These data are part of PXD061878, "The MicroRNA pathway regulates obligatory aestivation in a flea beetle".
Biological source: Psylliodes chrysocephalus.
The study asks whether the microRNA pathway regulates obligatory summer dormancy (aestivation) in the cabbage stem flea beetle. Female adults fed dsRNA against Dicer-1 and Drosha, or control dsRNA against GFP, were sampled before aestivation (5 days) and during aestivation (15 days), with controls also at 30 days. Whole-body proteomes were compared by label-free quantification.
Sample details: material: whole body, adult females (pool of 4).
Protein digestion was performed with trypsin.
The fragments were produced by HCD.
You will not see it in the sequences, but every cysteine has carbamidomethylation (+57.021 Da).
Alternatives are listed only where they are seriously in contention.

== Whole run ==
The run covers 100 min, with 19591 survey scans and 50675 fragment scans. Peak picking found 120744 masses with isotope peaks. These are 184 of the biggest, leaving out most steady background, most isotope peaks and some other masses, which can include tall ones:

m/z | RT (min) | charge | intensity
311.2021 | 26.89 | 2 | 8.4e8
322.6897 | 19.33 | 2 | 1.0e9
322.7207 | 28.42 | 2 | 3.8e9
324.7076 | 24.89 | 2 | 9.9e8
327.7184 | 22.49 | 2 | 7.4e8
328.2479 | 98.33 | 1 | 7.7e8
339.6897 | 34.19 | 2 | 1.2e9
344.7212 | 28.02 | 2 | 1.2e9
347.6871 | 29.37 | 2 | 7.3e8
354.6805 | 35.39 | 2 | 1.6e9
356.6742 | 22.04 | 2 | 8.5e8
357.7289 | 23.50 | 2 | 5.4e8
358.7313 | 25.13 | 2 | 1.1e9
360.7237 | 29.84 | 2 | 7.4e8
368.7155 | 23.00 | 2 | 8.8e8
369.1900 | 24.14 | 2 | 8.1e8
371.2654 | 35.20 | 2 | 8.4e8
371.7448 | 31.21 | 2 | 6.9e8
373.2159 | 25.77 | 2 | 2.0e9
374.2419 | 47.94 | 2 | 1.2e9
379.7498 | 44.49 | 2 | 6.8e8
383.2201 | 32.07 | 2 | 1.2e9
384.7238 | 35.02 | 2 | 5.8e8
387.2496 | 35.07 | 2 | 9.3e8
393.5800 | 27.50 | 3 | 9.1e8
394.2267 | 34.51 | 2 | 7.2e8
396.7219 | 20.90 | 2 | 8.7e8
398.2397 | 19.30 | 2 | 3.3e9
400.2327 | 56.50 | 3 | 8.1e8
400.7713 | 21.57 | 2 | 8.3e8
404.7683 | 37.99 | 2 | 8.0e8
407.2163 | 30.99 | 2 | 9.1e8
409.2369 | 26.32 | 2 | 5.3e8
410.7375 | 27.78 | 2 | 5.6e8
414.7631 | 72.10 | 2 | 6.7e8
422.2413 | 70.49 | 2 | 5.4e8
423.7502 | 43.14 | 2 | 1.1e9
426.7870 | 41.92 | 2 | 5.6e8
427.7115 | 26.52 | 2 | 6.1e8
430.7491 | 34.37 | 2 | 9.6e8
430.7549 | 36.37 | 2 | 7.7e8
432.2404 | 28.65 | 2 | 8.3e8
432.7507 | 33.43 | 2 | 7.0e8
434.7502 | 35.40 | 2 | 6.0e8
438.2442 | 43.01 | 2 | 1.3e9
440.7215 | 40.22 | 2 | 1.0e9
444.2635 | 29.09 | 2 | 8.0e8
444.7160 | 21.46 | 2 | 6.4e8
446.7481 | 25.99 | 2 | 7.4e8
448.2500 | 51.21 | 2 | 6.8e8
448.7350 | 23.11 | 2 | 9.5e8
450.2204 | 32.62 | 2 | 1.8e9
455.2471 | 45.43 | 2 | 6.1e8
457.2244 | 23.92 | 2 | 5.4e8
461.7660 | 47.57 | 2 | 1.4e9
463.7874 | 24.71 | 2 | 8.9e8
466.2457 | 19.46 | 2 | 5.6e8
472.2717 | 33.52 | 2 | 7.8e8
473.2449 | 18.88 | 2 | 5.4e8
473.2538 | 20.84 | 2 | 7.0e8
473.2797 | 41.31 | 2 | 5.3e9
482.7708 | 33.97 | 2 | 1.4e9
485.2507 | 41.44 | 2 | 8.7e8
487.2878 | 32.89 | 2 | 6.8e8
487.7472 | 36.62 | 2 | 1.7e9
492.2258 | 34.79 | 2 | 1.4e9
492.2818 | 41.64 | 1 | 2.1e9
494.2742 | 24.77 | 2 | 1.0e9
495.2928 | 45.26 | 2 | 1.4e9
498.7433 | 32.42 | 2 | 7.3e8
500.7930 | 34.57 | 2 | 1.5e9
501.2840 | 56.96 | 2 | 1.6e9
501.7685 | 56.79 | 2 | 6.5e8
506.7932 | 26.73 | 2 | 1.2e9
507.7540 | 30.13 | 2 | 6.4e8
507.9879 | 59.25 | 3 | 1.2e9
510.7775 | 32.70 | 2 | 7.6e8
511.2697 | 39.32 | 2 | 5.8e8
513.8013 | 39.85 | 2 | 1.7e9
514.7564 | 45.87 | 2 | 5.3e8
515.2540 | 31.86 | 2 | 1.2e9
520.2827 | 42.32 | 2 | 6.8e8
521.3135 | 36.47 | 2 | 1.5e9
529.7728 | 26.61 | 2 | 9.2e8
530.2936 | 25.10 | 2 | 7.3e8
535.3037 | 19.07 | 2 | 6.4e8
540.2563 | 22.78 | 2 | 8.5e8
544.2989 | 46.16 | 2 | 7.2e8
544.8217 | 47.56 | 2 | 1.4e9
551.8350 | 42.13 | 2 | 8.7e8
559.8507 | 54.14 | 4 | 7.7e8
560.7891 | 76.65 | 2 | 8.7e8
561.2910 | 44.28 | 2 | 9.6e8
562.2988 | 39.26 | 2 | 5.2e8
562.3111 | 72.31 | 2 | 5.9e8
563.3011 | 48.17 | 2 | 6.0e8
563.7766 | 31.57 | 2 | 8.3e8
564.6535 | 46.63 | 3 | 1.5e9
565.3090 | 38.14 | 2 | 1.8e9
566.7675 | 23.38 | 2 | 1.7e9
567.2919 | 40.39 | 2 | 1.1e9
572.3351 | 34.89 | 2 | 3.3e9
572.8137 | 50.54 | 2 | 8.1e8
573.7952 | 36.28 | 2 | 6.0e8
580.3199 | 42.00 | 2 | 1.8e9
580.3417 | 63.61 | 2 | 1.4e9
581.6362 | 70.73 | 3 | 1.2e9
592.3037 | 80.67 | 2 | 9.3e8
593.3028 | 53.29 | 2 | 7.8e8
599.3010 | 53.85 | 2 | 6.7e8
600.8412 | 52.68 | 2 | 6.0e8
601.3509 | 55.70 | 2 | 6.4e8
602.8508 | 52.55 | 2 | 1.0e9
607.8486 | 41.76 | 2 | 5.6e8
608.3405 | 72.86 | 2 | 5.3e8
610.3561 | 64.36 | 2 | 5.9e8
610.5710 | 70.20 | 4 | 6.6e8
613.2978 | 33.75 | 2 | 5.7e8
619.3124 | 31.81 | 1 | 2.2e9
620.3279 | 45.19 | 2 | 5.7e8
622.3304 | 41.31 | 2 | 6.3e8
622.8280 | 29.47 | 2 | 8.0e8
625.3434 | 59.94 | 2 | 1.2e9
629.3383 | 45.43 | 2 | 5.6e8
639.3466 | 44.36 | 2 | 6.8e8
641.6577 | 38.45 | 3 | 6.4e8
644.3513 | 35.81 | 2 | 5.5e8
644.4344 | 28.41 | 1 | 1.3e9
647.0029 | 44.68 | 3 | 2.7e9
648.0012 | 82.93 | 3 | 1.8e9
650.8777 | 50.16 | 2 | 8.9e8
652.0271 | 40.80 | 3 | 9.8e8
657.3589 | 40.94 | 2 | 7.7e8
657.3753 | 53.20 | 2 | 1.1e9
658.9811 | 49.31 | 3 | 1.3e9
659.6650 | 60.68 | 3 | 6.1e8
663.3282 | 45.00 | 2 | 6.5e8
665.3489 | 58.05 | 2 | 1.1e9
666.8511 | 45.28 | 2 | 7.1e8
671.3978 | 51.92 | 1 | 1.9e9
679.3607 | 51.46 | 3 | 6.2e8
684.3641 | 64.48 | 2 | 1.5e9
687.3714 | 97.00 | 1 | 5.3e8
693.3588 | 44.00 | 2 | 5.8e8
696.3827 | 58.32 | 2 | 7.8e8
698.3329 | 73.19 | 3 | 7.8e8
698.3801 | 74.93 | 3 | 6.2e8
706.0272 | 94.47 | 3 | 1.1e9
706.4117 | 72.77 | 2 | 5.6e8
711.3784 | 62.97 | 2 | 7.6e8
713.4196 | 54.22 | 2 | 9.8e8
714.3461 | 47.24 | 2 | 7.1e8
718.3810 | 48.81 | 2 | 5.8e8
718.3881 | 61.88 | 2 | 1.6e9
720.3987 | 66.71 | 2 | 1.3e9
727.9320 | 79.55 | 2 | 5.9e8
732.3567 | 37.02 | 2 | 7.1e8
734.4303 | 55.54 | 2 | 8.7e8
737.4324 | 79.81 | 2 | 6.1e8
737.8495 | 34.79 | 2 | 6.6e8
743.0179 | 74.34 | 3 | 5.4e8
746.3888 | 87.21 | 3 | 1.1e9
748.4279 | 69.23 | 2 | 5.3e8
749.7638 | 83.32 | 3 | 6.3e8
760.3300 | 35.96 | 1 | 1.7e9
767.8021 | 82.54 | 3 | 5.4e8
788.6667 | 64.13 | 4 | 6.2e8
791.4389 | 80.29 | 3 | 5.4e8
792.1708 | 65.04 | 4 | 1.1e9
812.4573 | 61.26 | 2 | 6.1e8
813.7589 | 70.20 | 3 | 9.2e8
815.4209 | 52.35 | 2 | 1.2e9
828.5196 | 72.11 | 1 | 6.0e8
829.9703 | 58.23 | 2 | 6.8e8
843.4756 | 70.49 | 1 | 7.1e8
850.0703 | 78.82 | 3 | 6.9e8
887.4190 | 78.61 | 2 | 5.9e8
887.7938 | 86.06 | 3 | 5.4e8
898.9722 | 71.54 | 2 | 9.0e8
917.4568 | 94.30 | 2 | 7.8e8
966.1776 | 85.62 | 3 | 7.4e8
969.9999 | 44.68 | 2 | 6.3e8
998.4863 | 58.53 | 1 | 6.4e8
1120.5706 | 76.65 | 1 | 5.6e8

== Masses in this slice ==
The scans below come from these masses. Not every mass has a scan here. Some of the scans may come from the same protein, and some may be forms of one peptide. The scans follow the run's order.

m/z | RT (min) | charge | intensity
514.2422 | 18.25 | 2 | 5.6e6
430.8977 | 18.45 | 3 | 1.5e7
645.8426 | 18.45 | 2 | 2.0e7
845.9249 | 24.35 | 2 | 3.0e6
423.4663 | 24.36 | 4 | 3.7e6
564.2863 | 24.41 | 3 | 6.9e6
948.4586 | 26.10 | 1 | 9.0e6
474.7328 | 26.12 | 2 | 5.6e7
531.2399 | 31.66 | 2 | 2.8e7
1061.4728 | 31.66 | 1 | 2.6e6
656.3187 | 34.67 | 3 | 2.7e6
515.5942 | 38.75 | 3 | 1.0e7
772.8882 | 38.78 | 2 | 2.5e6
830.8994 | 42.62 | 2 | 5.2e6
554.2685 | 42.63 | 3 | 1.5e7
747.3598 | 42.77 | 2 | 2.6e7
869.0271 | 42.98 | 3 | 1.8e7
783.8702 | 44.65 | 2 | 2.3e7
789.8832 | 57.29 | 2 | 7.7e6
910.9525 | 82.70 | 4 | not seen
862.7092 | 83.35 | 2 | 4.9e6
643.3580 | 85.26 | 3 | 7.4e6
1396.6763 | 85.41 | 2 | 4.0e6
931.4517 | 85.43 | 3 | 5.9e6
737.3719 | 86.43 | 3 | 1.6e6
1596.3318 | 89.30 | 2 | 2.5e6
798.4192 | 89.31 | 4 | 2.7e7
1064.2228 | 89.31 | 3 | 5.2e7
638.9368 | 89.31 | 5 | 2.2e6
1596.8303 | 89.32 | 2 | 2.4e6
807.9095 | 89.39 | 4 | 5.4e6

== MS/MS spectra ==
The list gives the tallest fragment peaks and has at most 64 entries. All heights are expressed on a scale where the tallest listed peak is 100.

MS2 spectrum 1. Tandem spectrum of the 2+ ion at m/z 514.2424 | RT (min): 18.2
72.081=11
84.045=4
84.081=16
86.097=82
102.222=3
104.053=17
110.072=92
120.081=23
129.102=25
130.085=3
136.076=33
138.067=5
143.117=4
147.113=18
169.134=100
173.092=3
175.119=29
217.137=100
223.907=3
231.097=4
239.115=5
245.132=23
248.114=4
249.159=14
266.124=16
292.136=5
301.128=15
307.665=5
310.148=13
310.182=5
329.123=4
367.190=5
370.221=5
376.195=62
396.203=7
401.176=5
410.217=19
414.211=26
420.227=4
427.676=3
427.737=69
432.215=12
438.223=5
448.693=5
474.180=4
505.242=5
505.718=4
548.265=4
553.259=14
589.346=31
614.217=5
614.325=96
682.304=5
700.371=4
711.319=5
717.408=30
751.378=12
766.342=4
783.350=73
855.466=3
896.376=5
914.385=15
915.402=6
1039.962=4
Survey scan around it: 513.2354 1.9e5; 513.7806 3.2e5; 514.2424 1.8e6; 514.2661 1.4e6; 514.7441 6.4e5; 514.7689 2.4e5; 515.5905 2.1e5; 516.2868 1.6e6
Interpreted peaks:
y1 147.113
y4 553.259
y5 682.304
y6 783.350
y7 914.385
b2 245.132
y1-H2O 129.102
y1-NH3 130.085
y7-H2O 896.376
y7-H2O 2+ 448.693
a2 217.137
prec-H2O 2+ 505.242
internal-TEDQ 474.180
immonium E-H2O 84.045
immonium K-NH3 84.081
immonium L/I 86.097
immonium M 104.053
immonium Y 136.076
Interpretation: LMTEDQYK
Posterior probability: 99%
Could also be: none found
Source protein: Glycine cleavage system H protein (PSYICH_LOCUS9288, A0A9P0GCI5)

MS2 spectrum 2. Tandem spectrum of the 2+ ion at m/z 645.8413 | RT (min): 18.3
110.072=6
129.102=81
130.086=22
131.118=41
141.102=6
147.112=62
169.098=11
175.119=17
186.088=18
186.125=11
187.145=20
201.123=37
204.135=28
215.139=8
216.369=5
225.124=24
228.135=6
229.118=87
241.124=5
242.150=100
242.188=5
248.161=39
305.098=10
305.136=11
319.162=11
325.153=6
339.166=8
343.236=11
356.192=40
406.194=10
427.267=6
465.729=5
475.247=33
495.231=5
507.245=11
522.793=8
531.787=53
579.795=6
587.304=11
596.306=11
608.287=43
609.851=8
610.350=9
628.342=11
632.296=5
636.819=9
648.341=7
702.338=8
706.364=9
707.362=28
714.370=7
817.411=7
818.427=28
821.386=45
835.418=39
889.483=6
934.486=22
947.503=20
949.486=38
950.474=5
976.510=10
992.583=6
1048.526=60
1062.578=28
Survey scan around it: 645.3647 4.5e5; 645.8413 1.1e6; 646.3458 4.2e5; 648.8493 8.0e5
Interpreted peaks:
y1 147.112
y2 248.161
y6 706.364
y7 821.386
y8 949.486
y8 2+ 475.247
y9 1062.578
y9 2+ 531.787
y10 2+ 596.306
b2 229.118
b6 714.370
b8 2+ 465.729
y1-H2O 129.102
y1-NH3 130.086
y3-H2O 343.236
y10-H2O 2+ 587.304
a2 201.123
Interpretation: VEIKDESEITK
Posterior probability: 99%
Could also be: none found
Source protein: Glycine cleavage system H protein (PSYICH_LOCUS9288, A0A9P0GCI5)

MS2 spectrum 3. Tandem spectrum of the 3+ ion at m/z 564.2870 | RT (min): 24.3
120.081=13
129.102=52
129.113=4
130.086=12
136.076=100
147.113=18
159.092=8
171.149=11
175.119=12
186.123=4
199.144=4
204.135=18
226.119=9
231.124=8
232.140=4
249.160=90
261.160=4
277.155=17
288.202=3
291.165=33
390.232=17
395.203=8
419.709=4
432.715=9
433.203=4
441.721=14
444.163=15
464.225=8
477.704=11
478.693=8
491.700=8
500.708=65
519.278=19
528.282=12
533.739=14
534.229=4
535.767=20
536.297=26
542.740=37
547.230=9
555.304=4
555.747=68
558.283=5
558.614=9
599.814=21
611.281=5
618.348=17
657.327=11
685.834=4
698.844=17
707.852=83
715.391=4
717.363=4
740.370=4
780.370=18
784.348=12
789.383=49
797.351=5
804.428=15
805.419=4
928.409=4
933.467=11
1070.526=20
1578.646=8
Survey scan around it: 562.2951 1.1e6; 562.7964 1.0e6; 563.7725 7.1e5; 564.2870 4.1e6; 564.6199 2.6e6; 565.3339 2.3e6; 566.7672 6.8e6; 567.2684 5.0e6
Interpreted peaks:
y1 147.113
y2 204.135
y3 291.165
y4 390.232
y5 519.278
y6 618.348
y7 804.428
y8 933.467
y9 1070.526
y9 2+ 535.767
y10 2+ 599.814
y11 2+ 657.327
y12 2+ 707.852
y13 2+ 789.383
b2 277.155
y1-H2O 129.102
y1-NH3 130.086
y2-H2O 186.123
y12-H2O 2+ 698.844
y13-H2O 2+ 780.370
b6-H2O 740.370
a2 249.160
prec-H2O 3+ 558.283
prec-NH3 3+ 558.614
internal-KHE 395.203
immonium Y 136.076
immonium W 159.092
Interpretation: LYTDKHEWVEVSGK
Posterior probability: 99%
Could also be: none found
Source protein: Glycine cleavage system H protein (PSYICH_LOCUS9288, A0A9P0GCI5)

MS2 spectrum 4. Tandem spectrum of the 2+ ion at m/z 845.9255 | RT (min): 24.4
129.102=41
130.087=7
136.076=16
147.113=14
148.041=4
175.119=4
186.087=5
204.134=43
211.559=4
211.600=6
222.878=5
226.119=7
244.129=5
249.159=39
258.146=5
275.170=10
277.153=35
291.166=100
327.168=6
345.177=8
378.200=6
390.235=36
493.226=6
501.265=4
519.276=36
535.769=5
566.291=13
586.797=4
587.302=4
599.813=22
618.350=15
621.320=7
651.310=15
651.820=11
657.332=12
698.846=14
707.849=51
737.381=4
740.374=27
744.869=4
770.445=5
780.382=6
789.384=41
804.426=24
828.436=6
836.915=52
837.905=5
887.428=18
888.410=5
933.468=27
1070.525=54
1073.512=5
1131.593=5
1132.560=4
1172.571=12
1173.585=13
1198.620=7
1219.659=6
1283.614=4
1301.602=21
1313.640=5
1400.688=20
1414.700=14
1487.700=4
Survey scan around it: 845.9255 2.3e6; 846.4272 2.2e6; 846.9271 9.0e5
Same neutral mass as scan 3, at another charge and at about the same time. Recurring here: that scan's y7, y8, y9, y9 2+, y10 2+, y11 2+, y12 2+ and y13 2+.
Interpreted peaks:
y1 147.113
y2 204.134
y3 291.166
y4 390.235
y5 519.276
y6 618.350
y7 804.426
y8 933.468
y9 1070.525
y9 2+ 535.769
y10 1198.620
y10 2+ 599.813
y11 1313.640
y11 2+ 657.332
y12 1414.700
y12 2+ 707.849
y13 2+ 789.384
b2 277.153
b3 378.200
b4 493.226
b5 621.320
b7 887.428
b8 1073.512
b9 1172.571
b9 2+ 586.797
b10 1301.602
b10 2+ 651.310
b11 1400.688
b12 1487.700
y1-H2O 129.102
y1-NH3 130.087
y5-H2O 501.265
y12-H2O 2+ 698.846
y13-H2O 2+ 780.382
b6-H2O 740.374
b10-H2O 1283.614
a2 249.159
prec-H2O 2+ 836.915
internal-DK 244.129
internal-TDK-H2O 327.168
internal-TDK 345.177
immonium Y 136.076
b9 2+ 13C 587.302
Interpretation: LYTDKHEWVEVSGK
Posterior probability: 99%
Could also be: none found
Source protein: Glycine cleavage system H protein (PSYICH_LOCUS9288, A0A9P0GCI5)

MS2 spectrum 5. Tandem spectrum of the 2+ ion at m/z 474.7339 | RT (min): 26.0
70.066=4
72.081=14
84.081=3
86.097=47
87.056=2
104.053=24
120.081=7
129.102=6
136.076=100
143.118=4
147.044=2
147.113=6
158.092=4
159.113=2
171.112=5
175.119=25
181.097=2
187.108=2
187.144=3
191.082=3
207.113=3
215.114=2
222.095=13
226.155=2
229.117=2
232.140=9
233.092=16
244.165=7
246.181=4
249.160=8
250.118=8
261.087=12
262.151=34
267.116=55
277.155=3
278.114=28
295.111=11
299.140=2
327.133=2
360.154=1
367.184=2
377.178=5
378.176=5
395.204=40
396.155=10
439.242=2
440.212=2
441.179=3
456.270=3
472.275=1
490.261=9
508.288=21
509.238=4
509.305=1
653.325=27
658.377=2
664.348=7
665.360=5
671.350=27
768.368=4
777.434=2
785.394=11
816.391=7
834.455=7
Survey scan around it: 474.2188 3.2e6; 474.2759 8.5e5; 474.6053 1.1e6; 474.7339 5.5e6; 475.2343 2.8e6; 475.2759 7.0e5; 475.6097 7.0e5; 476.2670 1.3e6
Interpreted peaks:
y1 175.119
y2 232.140
y3 395.204
y4 508.288
y5 671.350
y6 785.394
b2 278.114
b3 441.179
y1-NH3 158.092
y2-NH3 215.114
y3-NH3 378.176
y6-NH3 768.368
b2-NH3 261.087
a2 250.118
internal-YL-CO 249.160
internal-YL 277.155
immonium L/I 86.097
immonium N 87.056
immonium Y 136.076
Interpretation: YNYLYGR
Posterior probability: 99%
Could also be: none found
Source protein: Uncharacterized protein (PSYICH_LOCUS8423, A0A9P0GF62)

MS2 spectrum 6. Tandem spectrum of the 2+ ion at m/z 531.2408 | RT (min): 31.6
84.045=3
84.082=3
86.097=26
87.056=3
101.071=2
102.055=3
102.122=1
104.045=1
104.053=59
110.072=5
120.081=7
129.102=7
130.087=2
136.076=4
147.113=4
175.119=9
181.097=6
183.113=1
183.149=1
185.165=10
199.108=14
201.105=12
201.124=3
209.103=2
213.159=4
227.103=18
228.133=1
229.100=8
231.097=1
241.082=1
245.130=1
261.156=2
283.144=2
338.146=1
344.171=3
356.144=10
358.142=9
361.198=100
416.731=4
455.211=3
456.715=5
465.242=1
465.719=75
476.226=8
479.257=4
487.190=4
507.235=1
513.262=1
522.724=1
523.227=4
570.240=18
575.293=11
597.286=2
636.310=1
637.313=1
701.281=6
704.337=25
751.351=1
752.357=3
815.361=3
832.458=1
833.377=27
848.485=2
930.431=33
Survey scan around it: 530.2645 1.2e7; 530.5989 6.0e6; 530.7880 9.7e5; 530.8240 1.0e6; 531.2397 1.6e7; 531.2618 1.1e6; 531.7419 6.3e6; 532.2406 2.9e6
Interpreted peaks:
y1 175.119
y2 361.198
y3 476.226
y4 575.293
y5 704.337
y6 833.377
y7 930.431
y7 2+ 465.719
b2 229.100
b3 358.142
b4 487.190
b6 701.281
y2-NH3 344.171
y6-H2O 815.361
y7-H2O 2+ 456.715
a2 201.105
prec-NH3 2+ 522.724
internal-PE-CO 199.108
internal-PE 227.103
internal-PEE 356.144
internal-PEEV 455.211
internal-PEEVD 570.240
immonium E-H2O 84.045
immonium E 102.055
immonium M 104.053
Interpretation: MPEEVDWR
Posterior probability: 99%
Could also be: none found
Source protein: Cathepsin L (PSYICH_LOCUS10168, A0A9P0D0D5)

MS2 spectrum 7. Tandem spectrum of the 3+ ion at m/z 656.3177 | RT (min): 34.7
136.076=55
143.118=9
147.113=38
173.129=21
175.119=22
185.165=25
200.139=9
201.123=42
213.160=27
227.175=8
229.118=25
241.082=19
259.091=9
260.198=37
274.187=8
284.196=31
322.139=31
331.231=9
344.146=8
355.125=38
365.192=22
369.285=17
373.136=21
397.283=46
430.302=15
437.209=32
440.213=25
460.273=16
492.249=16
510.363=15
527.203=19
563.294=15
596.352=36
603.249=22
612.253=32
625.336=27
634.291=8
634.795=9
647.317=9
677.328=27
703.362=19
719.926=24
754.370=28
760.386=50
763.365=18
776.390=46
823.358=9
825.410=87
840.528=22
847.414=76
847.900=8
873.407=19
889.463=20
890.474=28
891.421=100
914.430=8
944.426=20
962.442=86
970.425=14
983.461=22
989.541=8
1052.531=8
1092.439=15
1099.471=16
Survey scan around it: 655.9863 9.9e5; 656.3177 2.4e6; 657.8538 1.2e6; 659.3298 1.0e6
Interpreted peaks:
y1 147.113
y2 260.198
y3 331.231
y4 460.273
y6 703.362
y7 760.386
y8 847.414
y9 962.442
b7 677.328
b8 776.390
b9 891.421
y9-H2O 944.426
b9-H2O 873.407
b9-H2O 2+ 437.209
internal-DID 344.146
internal-NEE-H2O 355.125
internal-NEE 373.136
Interpretation: GATDKGFVDIDSGNEEALK picked at isotope +1
Posterior probability: 99%
Could also be: none found
Source protein: Cathepsin L (PSYICH_LOCUS10168, A0A9P0D0D5)

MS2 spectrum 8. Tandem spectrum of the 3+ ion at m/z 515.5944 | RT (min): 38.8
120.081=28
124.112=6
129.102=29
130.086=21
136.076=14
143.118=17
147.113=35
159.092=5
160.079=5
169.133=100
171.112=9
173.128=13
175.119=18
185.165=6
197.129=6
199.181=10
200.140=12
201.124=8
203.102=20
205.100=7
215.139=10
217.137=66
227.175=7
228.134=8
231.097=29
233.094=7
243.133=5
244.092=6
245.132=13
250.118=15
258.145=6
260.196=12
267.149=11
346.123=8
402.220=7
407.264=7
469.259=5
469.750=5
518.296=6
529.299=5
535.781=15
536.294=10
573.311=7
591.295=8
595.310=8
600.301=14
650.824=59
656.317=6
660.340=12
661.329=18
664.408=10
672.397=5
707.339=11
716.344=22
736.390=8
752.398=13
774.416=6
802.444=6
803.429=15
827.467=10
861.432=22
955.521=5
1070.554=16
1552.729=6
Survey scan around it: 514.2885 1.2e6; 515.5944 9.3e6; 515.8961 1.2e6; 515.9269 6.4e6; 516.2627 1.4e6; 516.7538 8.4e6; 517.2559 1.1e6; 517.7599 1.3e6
Against scan 1, this peptide measures about 517.29 Da heavier. The peaks in common include that scan's b2 and y1. Shifted by that mass: that scan's y4 to 1070.554 (y8 here).
Interpreted peaks:
y1 147.113
y2 260.196
y3 407.264
y5 664.408
y6 827.467
y7 955.521
y8 1070.554
y8 2+ 535.781
y9 2+ 600.301
y10 2+ 650.824
y11 2+ 716.344
b2 245.132
y1-H2O 129.102
y1-NH3 130.086
y4-H2O 518.296
y7-H2O 2+ 469.259
y7-NH3 2+ 469.750
y9-H2O 2+ 591.295
y11-H2O 2+ 707.339
a2 217.137
internal-TE-CO 203.102
internal-MT-CO 205.100
internal-TE 231.097
internal-MT 233.094
internal-DQ 244.092
internal-KE 258.145
internal-TED 346.123
immonium F 120.081
immonium Y 136.076
Interpretation: LMTEDQYKEFLK
Posterior probability: 99%
Could also be: none found
Source protein: Glycine cleavage system H protein (PSYICH_LOCUS9288, A0A9P0GCI5)

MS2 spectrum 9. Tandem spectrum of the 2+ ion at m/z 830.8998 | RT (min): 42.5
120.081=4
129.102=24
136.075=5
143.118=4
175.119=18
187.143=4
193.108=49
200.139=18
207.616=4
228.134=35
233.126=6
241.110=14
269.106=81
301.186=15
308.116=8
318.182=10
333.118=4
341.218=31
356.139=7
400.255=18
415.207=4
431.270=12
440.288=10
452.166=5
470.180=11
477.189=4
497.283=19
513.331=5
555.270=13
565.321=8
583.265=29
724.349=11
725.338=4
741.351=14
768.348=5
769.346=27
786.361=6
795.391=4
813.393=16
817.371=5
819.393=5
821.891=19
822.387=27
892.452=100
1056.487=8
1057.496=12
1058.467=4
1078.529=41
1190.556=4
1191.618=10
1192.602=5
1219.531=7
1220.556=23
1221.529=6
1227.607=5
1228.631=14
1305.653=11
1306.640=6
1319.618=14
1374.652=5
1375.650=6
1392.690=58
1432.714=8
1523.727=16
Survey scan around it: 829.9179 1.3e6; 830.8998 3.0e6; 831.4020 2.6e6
Interpreted peaks:
y1 175.119
y6 795.391
y7 892.452
y8 1078.529
y9 1191.618
y10 1305.653
y11 1392.690
y12 1523.727
b2 269.106
b3 356.139
b4 470.180
b5 583.265
b6 769.346
y11-NH3 1375.650
b4-H2O 452.166
a2 241.110
a5 555.270
a6 741.351
prec-H2O 2+ 821.891
prec-NH3 2+ 822.387
internal-NL-CO 200.139
internal-NL 228.134
immonium Y 136.075
Interpretation: HMSNLWPTEYNLR
Posterior probability: 99%
Could also be: none found
Source protein: Uncharacterized protein (PSYICH_LOCUS8423, A0A9P0GF62)

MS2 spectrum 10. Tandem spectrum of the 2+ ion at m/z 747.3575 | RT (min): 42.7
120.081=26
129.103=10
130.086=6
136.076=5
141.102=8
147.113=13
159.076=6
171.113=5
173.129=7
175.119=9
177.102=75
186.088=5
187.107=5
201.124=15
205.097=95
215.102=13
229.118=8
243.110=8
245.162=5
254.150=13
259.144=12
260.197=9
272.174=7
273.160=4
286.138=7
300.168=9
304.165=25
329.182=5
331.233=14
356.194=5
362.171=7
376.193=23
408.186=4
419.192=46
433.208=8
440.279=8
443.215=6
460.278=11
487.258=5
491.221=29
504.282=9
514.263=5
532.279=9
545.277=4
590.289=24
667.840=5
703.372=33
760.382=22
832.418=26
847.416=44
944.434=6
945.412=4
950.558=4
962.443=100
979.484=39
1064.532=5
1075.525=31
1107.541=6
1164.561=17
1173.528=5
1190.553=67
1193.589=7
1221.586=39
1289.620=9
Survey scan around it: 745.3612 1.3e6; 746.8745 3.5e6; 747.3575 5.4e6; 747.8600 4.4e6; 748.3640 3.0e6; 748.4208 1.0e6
Interpreted peaks:
y1 147.113
y2 260.197
y3 331.233
y4 460.278
y7 760.382
y8 847.416
y9 962.443
y10 1075.525
y11 1190.553
y12 1289.620
b2 205.097
b3 304.165
b4 419.192
b5 532.279
y1-H2O 129.103
y1-NH3 130.086
y9-H2O 944.434
y9-NH3 945.412
y11-NH3 1173.528
b5-H2O 514.263
a2 177.102
a5 504.282
internal-VD-CO 187.107
internal-DI-CO 201.124
internal-VD 215.102
internal-DI 229.118
internal-FVD 362.171
internal-VDID 443.215
immonium F 120.081
Interpretation: GFVDIDSGNEEALK
Posterior probability: 99%
Could also be: none found
Source protein: Cathepsin L (PSYICH_LOCUS10168, A0A9P0D0D5)
Further peaks fit a co-eluting peptide: ASIGGQFELVDSNR [z=2] - b2 159.076, y1 175.119, b4 329.182, y3 376.193, y4 491.221, y5 590.289, y6 703.372, y7 832.418, y8 979.484, y9 1107.541, y10 1164.561, y11 1221.586

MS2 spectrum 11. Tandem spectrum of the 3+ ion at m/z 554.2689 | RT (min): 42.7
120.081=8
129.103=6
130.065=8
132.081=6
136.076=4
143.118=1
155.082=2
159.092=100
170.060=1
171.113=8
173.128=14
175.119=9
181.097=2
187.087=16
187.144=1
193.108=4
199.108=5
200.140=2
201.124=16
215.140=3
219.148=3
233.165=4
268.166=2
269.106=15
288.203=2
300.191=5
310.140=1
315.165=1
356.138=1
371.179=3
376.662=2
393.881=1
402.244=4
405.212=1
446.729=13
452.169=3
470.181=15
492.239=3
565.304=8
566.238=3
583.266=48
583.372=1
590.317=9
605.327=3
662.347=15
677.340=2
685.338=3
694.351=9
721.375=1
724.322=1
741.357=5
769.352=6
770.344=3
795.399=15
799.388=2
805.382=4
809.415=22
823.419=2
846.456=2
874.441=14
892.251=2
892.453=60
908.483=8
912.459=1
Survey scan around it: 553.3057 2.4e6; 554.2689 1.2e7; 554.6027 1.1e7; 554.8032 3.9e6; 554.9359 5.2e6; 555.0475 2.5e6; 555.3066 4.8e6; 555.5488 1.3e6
Same neutral mass as scan 9, at another charge and at about the same time. Recurring here: scan 9's b2, b3, b4, b5, b6, y1, y6 and y7.
Interpreted peaks:
y1 175.119
y2 288.203
y3 402.244
y4 565.304
y5 694.351
y6 795.399
y7 892.453
y7 2+ 446.729
b2 269.106
b3 356.138
b4 470.181
b5 583.266
b6 769.352
y7-H2O 874.441
b4-H2O 452.169
b5-NH3 566.238
b6-NH3 2+ 376.662
internal-PT-CO 171.113
internal-PT-H2O 181.097
internal-PT 199.108
internal-SNL 315.165
immonium Y 136.076
immonium W 159.092
Interpretation: HMSNLWPTEYNLR
Posterior probability: 99%
Could also be: none found
Source protein: Uncharacterized protein (PSYICH_LOCUS8423, A0A9P0GF62)

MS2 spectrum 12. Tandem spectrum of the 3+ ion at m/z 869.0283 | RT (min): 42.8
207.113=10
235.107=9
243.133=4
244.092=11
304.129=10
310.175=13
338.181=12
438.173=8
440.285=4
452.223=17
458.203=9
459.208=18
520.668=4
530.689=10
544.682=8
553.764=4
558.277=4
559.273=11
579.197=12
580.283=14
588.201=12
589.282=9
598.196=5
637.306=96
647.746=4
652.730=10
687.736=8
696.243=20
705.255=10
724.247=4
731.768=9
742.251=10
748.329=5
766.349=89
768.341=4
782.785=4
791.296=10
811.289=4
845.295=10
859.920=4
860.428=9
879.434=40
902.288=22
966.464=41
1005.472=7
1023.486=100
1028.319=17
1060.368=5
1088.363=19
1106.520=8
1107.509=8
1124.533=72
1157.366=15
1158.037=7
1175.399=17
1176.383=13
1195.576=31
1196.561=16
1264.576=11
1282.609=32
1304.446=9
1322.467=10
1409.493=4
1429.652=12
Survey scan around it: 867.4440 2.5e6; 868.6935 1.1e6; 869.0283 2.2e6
Interpreted peaks:
y2 338.181
y3 452.223
y4 580.283
y5 637.306
y6 766.349
y7 879.434
y8 966.464
y9 1023.486
y10 1124.533
y11 1195.576
y12 1282.609
y13 1429.652
b2 244.092
b4 438.173
b5 598.196
b7 742.251
b8 902.288
b9 1088.363
b9 2+ 544.682
b10 1175.399
b10 2+ 588.201
b11 1322.467
b12 1409.493
b12 2+ 705.255
b14 2+ 791.296
y6-H2O 748.329
y9-H2O 1005.472
y10-H2O 1106.520
y10-NH3 1107.509
y10-H2O 2+ 553.764
y11-H2O 2+ 589.282
y12-H2O 1264.576
b7-H2O 724.247
b10-H2O 2+ 579.197
b11-H2O 1304.446
b11-H2O 2+ 652.730
b12-H2O 2+ 696.243
b13-H2O 2+ 731.768
b14-NH3 2+ 782.785
b15-NH3 2+ 811.289
a9 1060.368
internal-SF-CO 207.113
internal-SF 235.107
internal-LE 243.133
Interpretation: DQGHCGSCWSFSATGSLEGQNYR picked at isotope +1
Posterior probability: 99%
Could also be: none found
Source protein: Cathepsin L (PSYICH_LOCUS10168, A0A9P0D0D5)

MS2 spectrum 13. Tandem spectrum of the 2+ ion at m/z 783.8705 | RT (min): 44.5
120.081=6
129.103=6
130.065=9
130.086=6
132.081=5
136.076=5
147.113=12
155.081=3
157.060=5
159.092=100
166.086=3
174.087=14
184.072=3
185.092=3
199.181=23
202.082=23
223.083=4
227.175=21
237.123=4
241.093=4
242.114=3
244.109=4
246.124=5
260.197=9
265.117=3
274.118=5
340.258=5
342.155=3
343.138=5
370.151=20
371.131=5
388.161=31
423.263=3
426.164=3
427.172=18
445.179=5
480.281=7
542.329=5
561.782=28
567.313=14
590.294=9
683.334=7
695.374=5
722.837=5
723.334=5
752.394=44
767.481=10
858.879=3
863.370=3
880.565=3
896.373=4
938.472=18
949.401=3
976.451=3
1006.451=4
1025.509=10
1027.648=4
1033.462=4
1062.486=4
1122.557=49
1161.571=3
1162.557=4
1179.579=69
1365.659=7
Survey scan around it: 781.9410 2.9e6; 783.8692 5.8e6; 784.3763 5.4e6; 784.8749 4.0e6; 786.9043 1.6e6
Interpreted peaks:
y1 147.113
y2 260.197
y3 423.263
y4 480.281
y5 567.313
y6 695.374
y7 752.394
y8 938.472
y9 1025.509
y10 1122.557
y10 2+ 561.782
y11 1179.579
y11 2+ 590.294
y12 1365.659
y12 2+ 683.334
b2 202.082
b3 388.161
b4 445.179
y1-H2O 129.103
y1-NH3 130.086
y11-H2O 1161.571
y11-NH3 1162.557
b2-H2O 184.072
b3-H2O 370.151
b3-NH3 371.131
b4-H2O 427.172
a2 174.087
internal-GP 155.081
internal-PS 185.092
internal-GPS 242.114
internal-WG 244.109
internal-SW-CO 246.124
internal-SW 274.118
immonium Y 136.076
immonium W 159.092
Interpretation: NSWGPSWGQSGYIK
Posterior probability: 99%
Could also be: none found
Source protein: Cathepsin L (PSYICH_LOCUS10168, A0A9P0D0D5)

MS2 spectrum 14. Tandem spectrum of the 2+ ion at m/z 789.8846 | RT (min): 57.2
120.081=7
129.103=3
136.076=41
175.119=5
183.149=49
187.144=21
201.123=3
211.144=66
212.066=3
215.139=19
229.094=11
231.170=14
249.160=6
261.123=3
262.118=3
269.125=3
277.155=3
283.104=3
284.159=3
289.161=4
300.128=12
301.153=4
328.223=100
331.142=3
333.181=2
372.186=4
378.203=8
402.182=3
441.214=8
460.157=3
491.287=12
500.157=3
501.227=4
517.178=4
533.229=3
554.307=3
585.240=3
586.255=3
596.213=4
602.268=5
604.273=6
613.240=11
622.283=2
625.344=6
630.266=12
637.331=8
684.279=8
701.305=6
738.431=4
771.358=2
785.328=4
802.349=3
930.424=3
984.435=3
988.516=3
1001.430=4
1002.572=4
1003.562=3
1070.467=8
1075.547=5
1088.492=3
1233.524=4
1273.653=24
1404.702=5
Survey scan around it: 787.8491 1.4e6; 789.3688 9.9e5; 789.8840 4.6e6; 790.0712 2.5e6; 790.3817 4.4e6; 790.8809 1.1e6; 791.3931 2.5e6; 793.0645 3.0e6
Interpreted peaks:
y2 231.170
y3 328.223
y4 491.287
b2 229.094
b3 300.128
b4 460.157
b5 517.178
b6 630.266
b7 701.305
b8 802.349
b9 930.424
b10 1001.430
b11 1088.492
b2-NH3 212.066
b3-NH3 283.104
b5-NH3 500.157
b6-NH3 613.240
b7-NH3 684.279
b8-NH3 785.328
b10-NH3 984.435
b11-H2O 1070.467
b12-H2O 1233.524
a6 602.268
internal-PL-CO 183.149
internal-PL 211.144
internal-YP 261.123
internal-ATQ 301.153
internal-CGI 331.142
internal-ATQA 372.186
internal-ACGI 402.182
immonium Y 136.076
Interpretation: NNACGIATQASYPLV
Posterior probability: 99%
Could also be: none found
Source protein: Cathepsin L (PSYICH_LOCUS10168, A0A9P0D0D5)

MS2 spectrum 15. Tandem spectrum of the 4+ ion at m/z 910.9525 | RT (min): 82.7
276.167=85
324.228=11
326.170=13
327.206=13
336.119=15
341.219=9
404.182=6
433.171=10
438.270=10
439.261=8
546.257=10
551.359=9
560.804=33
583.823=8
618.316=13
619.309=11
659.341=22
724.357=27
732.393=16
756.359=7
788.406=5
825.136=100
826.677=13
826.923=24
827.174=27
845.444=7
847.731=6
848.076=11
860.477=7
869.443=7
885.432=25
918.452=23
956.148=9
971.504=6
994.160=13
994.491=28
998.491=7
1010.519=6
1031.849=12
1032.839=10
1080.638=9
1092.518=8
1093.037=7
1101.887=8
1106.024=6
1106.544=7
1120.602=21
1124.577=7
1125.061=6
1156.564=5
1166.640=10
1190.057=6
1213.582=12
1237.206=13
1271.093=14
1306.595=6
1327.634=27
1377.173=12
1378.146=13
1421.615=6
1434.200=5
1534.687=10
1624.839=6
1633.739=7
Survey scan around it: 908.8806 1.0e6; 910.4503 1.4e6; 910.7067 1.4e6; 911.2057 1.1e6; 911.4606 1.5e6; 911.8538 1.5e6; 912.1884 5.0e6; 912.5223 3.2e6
Interpreted peaks:
y2 276.167
y5 619.309
y6 732.393
y7 860.477
y9 1120.602
y9 2+ 560.804
y10 2+ 618.316
y12 2+ 724.357
y18 2+ 1106.024
y19 2+ 1156.564
y20 2+ 1213.582
y21 2+ 1271.093
y21 3+ 847.731
y22 2+ 1327.634
y22 3+ 885.432
y23 2+ 1377.173
y23 3+ 918.452
y24 3+ 956.148
y25 3+ 994.160
y26 3+ 1031.849
y28 3+ 1101.887
y28 4+ 826.677
b3 336.119
b4 433.171
b5 546.257
b6 659.341
b7-NH3 756.359
b8-NH3 869.443
internal-PLL 324.228
internal-DPL 326.170
internal-NLV 327.206
internal-LLN 341.219
internal-PLLN 438.270
internal-PLLNL 551.359
y28 4+ 13C 826.923
y28 4+ 13C2 827.174
y25 3+ 13C 994.491
Interpretation: GYDPLLNLVLDNTSEYLRDPDDPYKLVEDTR picked at isotope +2
Posterior probability: 95%
Could also be: none found
Source protein: U6 snRNA-associated Sm-like protein LSm7 (PSYICH_LOCUS12576, A0A9P0D6D2)

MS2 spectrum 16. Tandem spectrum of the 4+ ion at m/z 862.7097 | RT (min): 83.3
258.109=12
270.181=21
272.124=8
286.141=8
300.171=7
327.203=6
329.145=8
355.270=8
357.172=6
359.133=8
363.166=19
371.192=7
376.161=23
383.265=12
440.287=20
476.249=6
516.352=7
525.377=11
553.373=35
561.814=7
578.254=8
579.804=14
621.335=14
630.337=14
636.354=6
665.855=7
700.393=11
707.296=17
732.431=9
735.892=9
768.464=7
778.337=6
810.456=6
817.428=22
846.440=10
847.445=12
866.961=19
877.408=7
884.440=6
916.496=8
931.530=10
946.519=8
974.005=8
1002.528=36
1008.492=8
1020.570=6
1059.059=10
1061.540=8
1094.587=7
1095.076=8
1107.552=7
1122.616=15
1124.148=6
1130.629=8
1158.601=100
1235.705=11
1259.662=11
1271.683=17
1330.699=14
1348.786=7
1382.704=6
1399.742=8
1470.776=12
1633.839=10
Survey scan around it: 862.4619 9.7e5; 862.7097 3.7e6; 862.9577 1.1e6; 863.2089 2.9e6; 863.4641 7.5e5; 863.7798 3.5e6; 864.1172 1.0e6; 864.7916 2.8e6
Interpreted peaks:
y4 516.352
y6 732.431
y7 847.445
y8 946.519
y9 1061.540
y10 1158.601
y10 2+ 579.804
y11 1271.683
y11 2+ 636.354
y12 1399.742
y13 1470.776
y13 2+ 735.892
y14 1633.839
y14 2+ 817.428
y15 2+ 866.961
y16 2+ 916.496
y17 2+ 974.005
y18 2+ 1002.528
y19 2+ 1059.059
y20 2+ 1094.587
b3 270.181
b4 383.265
b5 440.287
b6 553.373
b8 768.464
b9 931.530
b11 1130.629
b12 1259.662
b13 1330.699
y12-NH3 1382.704
a4 355.270
a6 525.377
internal-QE 258.109
internal-GDV 272.124
internal-LGD 286.141
internal-AQE 329.145
internal-QYA 363.166
internal-EALG 371.192
internal-YAQL 476.249
Interpretation: VGIIGISQYAQEALGDVVYAQLPDVDTDLKQK picked at isotope +1
Posterior probability: 99%
Could also be: none found
Source protein: Glycine cleavage system H protein (PSYICH_LOCUS9288, A0A9P0GCI5)

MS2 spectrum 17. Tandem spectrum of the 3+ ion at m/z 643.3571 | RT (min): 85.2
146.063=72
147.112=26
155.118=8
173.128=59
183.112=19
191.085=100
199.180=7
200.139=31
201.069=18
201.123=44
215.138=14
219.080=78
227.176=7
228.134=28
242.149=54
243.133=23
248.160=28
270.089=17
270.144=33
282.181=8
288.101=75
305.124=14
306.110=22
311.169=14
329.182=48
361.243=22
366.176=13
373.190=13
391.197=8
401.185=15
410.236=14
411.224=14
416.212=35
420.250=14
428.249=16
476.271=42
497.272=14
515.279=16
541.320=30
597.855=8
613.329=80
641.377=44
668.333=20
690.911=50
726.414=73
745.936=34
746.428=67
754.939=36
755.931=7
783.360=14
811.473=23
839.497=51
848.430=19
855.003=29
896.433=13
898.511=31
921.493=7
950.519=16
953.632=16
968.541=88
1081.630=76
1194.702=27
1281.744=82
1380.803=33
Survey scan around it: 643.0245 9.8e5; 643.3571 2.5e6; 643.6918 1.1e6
Interpreted peaks: none
Interpretation: no peptide assigned

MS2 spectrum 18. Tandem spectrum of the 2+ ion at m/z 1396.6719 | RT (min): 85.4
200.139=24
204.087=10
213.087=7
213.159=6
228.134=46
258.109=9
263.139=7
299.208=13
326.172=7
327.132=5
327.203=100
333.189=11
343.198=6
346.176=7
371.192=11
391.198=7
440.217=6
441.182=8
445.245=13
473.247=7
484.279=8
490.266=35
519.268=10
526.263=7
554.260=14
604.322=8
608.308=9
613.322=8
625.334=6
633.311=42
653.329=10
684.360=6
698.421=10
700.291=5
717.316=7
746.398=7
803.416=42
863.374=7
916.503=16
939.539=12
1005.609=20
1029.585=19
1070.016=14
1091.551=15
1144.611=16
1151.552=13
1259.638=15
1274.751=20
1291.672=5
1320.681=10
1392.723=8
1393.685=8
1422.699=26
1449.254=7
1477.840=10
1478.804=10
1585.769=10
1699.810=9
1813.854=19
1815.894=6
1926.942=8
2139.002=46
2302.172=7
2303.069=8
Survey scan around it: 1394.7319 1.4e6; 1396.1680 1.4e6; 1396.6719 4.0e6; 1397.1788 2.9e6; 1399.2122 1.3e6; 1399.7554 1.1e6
Interpreted peaks:
y3 333.189
y4 519.268
y5 633.311
y6 746.398
y7 803.416
y8 916.503
y9 1029.585
y10 1144.611
y11 1259.638
y12 1422.699
y13 1585.769
y14 1699.810
y15 1813.854
y16 1926.942
y18 2139.002
y18 2+ 1070.016
y19 2+ 1151.552
b2 228.134
b3 327.203
b4 490.266
b5 653.329
a2 200.139
a3 299.208
a5 625.334
internal-PD 213.087
internal-LV 213.159
internal-VY 263.139
internal-PDI 326.172
internal-YY 327.132
internal-PDIN 440.217
internal-PDINN 554.260
internal-PDINNY 717.316
Interpretation: NLVYYPDINNYYDDLLGINWSAR picked at isotope +1
Posterior probability: 99%
Could also be: none found
Source protein: Uncharacterized protein (PSYICH_LOCUS8423, A0A9P0GF62)

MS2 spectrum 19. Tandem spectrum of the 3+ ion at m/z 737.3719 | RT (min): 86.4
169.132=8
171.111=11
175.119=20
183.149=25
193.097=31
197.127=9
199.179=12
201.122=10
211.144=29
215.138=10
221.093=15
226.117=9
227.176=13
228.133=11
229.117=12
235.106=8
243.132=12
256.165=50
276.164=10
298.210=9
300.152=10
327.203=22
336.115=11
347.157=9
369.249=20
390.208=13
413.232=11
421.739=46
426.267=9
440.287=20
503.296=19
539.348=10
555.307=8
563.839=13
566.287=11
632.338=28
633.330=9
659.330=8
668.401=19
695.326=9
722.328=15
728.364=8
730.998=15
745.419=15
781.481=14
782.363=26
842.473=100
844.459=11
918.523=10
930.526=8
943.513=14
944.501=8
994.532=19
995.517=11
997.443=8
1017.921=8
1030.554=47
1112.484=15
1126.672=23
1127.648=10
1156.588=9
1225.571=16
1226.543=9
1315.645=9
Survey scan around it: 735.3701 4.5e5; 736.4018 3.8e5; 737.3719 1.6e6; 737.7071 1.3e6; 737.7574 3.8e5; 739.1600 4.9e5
Interpreted peaks:
y4 566.287
y5 695.326
y6 782.363
y8 997.443
y9 1112.484
y10 1225.571
y17 2+ 995.517
b2 221.093
b3 336.115
b6 659.330
a2 193.097
Interpretation: GYDPLLNLVLDNTSEYLRD
Posterior probability: 99%
Could also be: none found
Source protein: U6 snRNA-associated Sm-like protein LSm7 (PSYICH_LOCUS12576, A0A9P0D6D2)

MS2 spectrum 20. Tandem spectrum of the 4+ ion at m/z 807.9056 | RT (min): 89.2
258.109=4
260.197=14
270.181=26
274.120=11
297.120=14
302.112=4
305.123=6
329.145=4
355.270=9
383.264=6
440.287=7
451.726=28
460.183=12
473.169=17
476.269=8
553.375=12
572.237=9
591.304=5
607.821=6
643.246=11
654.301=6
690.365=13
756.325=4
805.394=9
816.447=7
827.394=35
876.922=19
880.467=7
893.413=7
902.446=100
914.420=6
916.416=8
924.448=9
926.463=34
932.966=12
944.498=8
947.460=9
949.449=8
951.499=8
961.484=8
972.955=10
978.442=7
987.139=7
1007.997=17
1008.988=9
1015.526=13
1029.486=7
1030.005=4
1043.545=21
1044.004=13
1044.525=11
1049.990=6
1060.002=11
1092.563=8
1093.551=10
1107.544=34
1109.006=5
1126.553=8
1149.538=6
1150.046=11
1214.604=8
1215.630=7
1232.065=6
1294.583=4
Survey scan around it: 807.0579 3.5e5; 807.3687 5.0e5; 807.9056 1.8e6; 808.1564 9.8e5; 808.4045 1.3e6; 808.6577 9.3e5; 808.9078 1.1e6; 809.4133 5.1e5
Interpreted peaks:
y2 260.197
y4 476.269
y5 591.304
y6 690.365
y7 805.394
y8 902.446
y8 2+ 451.726
y9 1015.526
y11 2+ 607.821
y16 2+ 893.413
y19 2+ 1049.990
y21 2+ 1149.538
b3 270.181
b4 383.264
b5 440.287
b6 553.375
y10-NH3 1126.553
a4 355.270
internal-AQE 329.145
y21 2+ 13C 1150.046
Interpretation: VGIIGISQYAQEALGDVVYAQLPDVDTDLK and a calcium ion in place of two protons (+37.947 Da), position not fixed by the fragments
Posterior probability: 90%
Could also be: none found
Source protein: Glycine cleavage system H protein (PSYICH_LOCUS9288, A0A9P0GCI5)

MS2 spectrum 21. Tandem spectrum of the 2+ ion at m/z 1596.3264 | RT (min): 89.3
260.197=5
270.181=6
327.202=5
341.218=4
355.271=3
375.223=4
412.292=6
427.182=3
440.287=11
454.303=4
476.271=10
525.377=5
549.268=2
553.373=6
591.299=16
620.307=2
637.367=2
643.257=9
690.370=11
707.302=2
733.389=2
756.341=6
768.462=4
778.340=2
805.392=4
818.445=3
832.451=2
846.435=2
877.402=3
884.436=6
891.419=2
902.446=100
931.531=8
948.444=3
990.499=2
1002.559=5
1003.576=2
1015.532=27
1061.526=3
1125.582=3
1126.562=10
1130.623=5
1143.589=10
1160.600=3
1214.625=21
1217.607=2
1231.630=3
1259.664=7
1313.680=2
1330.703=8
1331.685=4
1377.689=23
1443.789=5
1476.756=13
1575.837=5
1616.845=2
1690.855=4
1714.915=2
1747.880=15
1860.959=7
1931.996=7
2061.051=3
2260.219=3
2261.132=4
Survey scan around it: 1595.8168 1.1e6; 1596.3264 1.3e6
Interpreted peaks:
y2 260.197
y3 375.223
y4 476.271
y5 591.299
y6 690.370
y7 805.392
y8 902.446
y9 1015.532
y10 1143.589
y11 1214.625
y12 1377.689
y13 1476.756
y14 1575.837
y15 1690.855
y16 1747.880
y17 1860.959
y18 1931.996
y19 2061.051
b3 270.181
b5 440.287
b6 553.373
b8 768.462
b9 931.531
b10 1002.559
b11 1130.623
b12 1259.664
b13 1330.703
b14 1443.789
b17 1714.915
y8-H2O 884.436
y10-H2O 1125.582
y10-NH3 1126.562
b13-NH3 1313.680
a5 412.292
a6 525.377
internal-GIIG 341.218
internal-PDVD 427.182
internal-PDVDTD 643.257
Interpretation: VGIIGISQYAQEALGDVVYAQLPDVDTDLK picked at isotope +1
Posterior probability: 99%
Could also be: none found
Source protein: Glycine cleavage system H protein (PSYICH_LOCUS9288, A0A9P0GCI5)

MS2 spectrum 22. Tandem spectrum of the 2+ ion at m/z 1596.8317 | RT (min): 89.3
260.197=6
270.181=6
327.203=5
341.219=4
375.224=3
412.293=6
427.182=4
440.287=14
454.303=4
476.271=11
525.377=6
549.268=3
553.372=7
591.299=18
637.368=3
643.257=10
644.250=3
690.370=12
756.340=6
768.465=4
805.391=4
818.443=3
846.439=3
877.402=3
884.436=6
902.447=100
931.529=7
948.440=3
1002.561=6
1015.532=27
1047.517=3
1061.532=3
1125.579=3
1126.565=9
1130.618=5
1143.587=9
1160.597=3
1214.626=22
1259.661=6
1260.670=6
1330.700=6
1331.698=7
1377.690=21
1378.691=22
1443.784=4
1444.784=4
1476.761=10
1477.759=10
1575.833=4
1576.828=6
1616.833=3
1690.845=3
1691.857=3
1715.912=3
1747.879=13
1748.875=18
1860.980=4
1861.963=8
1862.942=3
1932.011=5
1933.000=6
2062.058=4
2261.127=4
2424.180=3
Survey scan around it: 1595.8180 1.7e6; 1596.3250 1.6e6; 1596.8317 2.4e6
Interpreted peaks:
y2 260.197
y3 375.224
y4 476.271
y5 591.299
y6 690.370
y7 805.391
y8 902.447
y9 1015.532
y10 1143.587
y11 1214.626
y12 1377.690
y13 1476.761
y14 1575.833
y15 1690.845
y16 1747.879
y18 1932.011
b3 270.181
b5 440.287
b6 553.372
b8 768.465
b9 931.529
b10 1002.561
b11 1130.618
b12 1259.661
b13 1330.700
b14 1443.784
y8-H2O 884.436
y10-H2O 1125.579
y10-NH3 1126.565
a5 412.293
a6 525.377
internal-GIIG 341.219
internal-PDVD 427.182
internal-PDVDTD 643.257
b12 13C 1260.670
b13 13C 1331.698
y12 13C 1378.691
b14 13C 1444.784
y13 13C 1477.759
y14 13C 1576.828
y15 13C 1691.857
y16 13C 1748.875
y18 13C 1933.000
Interpretation: VGIIGISQYAQEALGDVVYAQLPDVDTDLK picked at isotope +2
Posterior probability: 98%
Could also be: none found
Source protein: Glycine cleavage system H protein (PSYICH_LOCUS9288, A0A9P0GCI5)

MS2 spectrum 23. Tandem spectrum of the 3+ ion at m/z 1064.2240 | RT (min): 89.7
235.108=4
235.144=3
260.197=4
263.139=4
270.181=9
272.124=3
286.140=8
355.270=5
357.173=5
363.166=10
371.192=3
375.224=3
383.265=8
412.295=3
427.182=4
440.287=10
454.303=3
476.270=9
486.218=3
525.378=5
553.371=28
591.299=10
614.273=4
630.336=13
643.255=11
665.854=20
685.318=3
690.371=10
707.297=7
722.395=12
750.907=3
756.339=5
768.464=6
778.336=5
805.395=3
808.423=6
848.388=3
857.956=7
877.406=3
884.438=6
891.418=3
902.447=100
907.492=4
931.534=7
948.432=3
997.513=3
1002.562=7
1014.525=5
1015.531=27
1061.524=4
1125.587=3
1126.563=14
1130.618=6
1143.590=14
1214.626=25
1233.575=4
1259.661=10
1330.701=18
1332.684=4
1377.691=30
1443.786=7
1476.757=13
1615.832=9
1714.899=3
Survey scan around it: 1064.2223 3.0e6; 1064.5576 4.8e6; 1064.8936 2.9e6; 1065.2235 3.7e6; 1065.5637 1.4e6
Against scan 20, this peptide measures about 37.94 Da lighter. The peaks in common include scan 20's b6, y2, y4, y5, y6, y7, y8 and y9.
Interpreted peaks:
y2 260.197
y3 375.224
y4 476.270
y5 591.299
y6 690.371
y7 805.395
y8 902.447
y9 1015.531
y10 1143.590
y11 1214.626
y12 1377.691
y13 1476.757
b3 270.181
b4 383.265
b5 440.287
b6 553.371
b8 768.464
b9 931.534
b10 1002.562
b11 1130.618
b12 1259.661
b13 1330.701
b14 1443.786
b16 1615.832
b17 1714.899
y8-H2O 884.438
y9-H2O 997.513
y10-H2O 1125.587
y10-NH3 1126.563
a4 355.270
a5 412.295
a6 525.378
internal-YA 235.108
internal-VY-CO 235.144
internal-VY 263.139
internal-GDV 272.124
internal-LGD 286.140
internal-QYA 363.166
internal-EALG 371.192
internal-PDVD 427.182
internal-PDVDTD 643.255
Interpretation: VGIIGISQYAQEALGDVVYAQLPDVDTDLK
Posterior probability: 99%
Could also be: none found
Source protein: Glycine cleavage system H protein (PSYICH_LOCUS9288, A0A9P0GCI5)

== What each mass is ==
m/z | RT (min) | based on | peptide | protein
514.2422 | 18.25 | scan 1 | LMTEDQYK | Glycine cleavage system H protein (A0A9P0GCI5)
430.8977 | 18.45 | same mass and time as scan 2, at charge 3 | VEIKDESEITK | Glycine cleavage system H protein (A0A9P0GCI5)
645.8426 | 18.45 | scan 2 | VEIKDESEITK | Glycine cleavage system H protein (A0A9P0GCI5)
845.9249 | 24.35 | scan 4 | LYTDKHEWVEVSGK | Glycine cleavage system H protein (A0A9P0GCI5)
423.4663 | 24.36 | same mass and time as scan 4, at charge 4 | LYTDKHEWVEVSGK | Glycine cleavage system H protein (A0A9P0GCI5)
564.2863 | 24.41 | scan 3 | LYTDKHEWVEVSGK | Glycine cleavage system H protein (A0A9P0GCI5)
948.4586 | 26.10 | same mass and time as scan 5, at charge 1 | YNYLYGR | Uncharacterized protein (A0A9P0GF62)
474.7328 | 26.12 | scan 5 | YNYLYGR | Uncharacterized protein (A0A9P0GF62)
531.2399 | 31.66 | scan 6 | MPEEVDWR | Cathepsin L (A0A9P0D0D5)
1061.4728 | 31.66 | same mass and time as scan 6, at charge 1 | MPEEVDWR | Cathepsin L (A0A9P0D0D5)
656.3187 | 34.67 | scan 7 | GATDKGFVDIDSGNEEALK picked at isotope +1 | Cathepsin L (A0A9P0D0D5)
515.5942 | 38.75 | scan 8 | LMTEDQYKEFLK | Glycine cleavage system H protein (A0A9P0GCI5)
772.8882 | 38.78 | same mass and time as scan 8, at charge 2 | LMTEDQYKEFLK | Glycine cleavage system H protein (A0A9P0GCI5)
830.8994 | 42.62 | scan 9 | HMSNLWPTEYNLR | Uncharacterized protein (A0A9P0GF62)
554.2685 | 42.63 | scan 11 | HMSNLWPTEYNLR | Uncharacterized protein (A0A9P0GF62)
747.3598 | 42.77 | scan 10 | GFVDIDSGNEEALK | Cathepsin L (A0A9P0D0D5)
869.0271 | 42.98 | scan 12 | DQGHCGSCWSFSATGSLEGQNYR picked at isotope +1 | Cathepsin L (A0A9P0D0D5)
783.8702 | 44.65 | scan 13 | NSWGPSWGQSGYIK | Cathepsin L (A0A9P0D0D5)
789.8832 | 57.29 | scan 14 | NNACGIATQASYPLV | Cathepsin L (A0A9P0D0D5)
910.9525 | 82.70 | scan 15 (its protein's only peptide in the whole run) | GYDPLLNLVLDNTSEYLRDPDDPYKLVEDTR picked at isotope +2 | U6 snRNA-associated Sm-like protein LSm7 (A0A9P0D6D2) (rests on one peptide)
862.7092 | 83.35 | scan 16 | VGIIGISQYAQEALGDVVYAQLPDVDTDLKQK picked at isotope +1 | Glycine cleavage system H protein (A0A9P0GCI5)
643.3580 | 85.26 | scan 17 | unknown | -
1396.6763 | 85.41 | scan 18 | NLVYYPDINNYYDDLLGINWSAR picked at isotope +1 | Uncharacterized protein (A0A9P0GF62)
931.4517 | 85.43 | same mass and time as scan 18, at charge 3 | NLVYYPDINNYYDDLLGINWSAR picked at isotope +1 | Uncharacterized protein (A0A9P0GF62)
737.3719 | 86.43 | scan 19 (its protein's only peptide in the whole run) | GYDPLLNLVLDNTSEYLRD | U6 snRNA-associated Sm-like protein LSm7 (A0A9P0D6D2) (rests on one peptide)
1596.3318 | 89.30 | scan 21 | VGIIGISQYAQEALGDVVYAQLPDVDTDLK picked at isotope +1 | Glycine cleavage system H protein (A0A9P0GCI5)
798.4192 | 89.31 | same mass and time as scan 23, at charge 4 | VGIIGISQYAQEALGDVVYAQLPDVDTDLK | Glycine cleavage system H protein (A0A9P0GCI5)
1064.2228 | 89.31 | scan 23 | VGIIGISQYAQEALGDVVYAQLPDVDTDLK | Glycine cleavage system H protein (A0A9P0GCI5)
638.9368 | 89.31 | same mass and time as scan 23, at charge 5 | VGIIGISQYAQEALGDVVYAQLPDVDTDLK | Glycine cleavage system H protein (A0A9P0GCI5)
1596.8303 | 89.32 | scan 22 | VGIIGISQYAQEALGDVVYAQLPDVDTDLK picked at isotope +2 | Glycine cleavage system H protein (A0A9P0GCI5)
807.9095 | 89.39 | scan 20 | VGIIGISQYAQEALGDVVYAQLPDVDTDLK with a calcium ion in place of two protons (+37.947 Da) (unlocalised) | Glycine cleavage system H protein (A0A9P0GCI5)

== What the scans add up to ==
- Scans 1, 2, 3, 4, 8, 16, 20, 21, 22 and 23: 6 peptides of Glycine cleavage system H protein (PSYICH_LOCUS9288, A0A9P0GCI5). These scans cover residues 42-87 and 137-159 of its 164 residues.
- Scans 5, 9, 11 and 18: 3 peptides of Uncharacterized protein (PSYICH_LOCUS8423, A0A9P0GF62). These scans cover residues 6-35 and 47-59 of its 129 residues.
- Scans 6, 7, 10, 12, 13 and 14: 6 peptides of Cathepsin L (PSYICH_LOCUS10168, A0A9P0D0D5). These scans cover residues 120-127, 137-159, 225-243, 304-317 and 323-337 of its 337 residues.
- Scans 15 and 19: 2 peptides of U6 snRNA-associated Sm-like protein LSm7 (PSYICH_LOCUS12576, A0A9P0D6D2). These scans cover residues 53-83 of its 115 residues.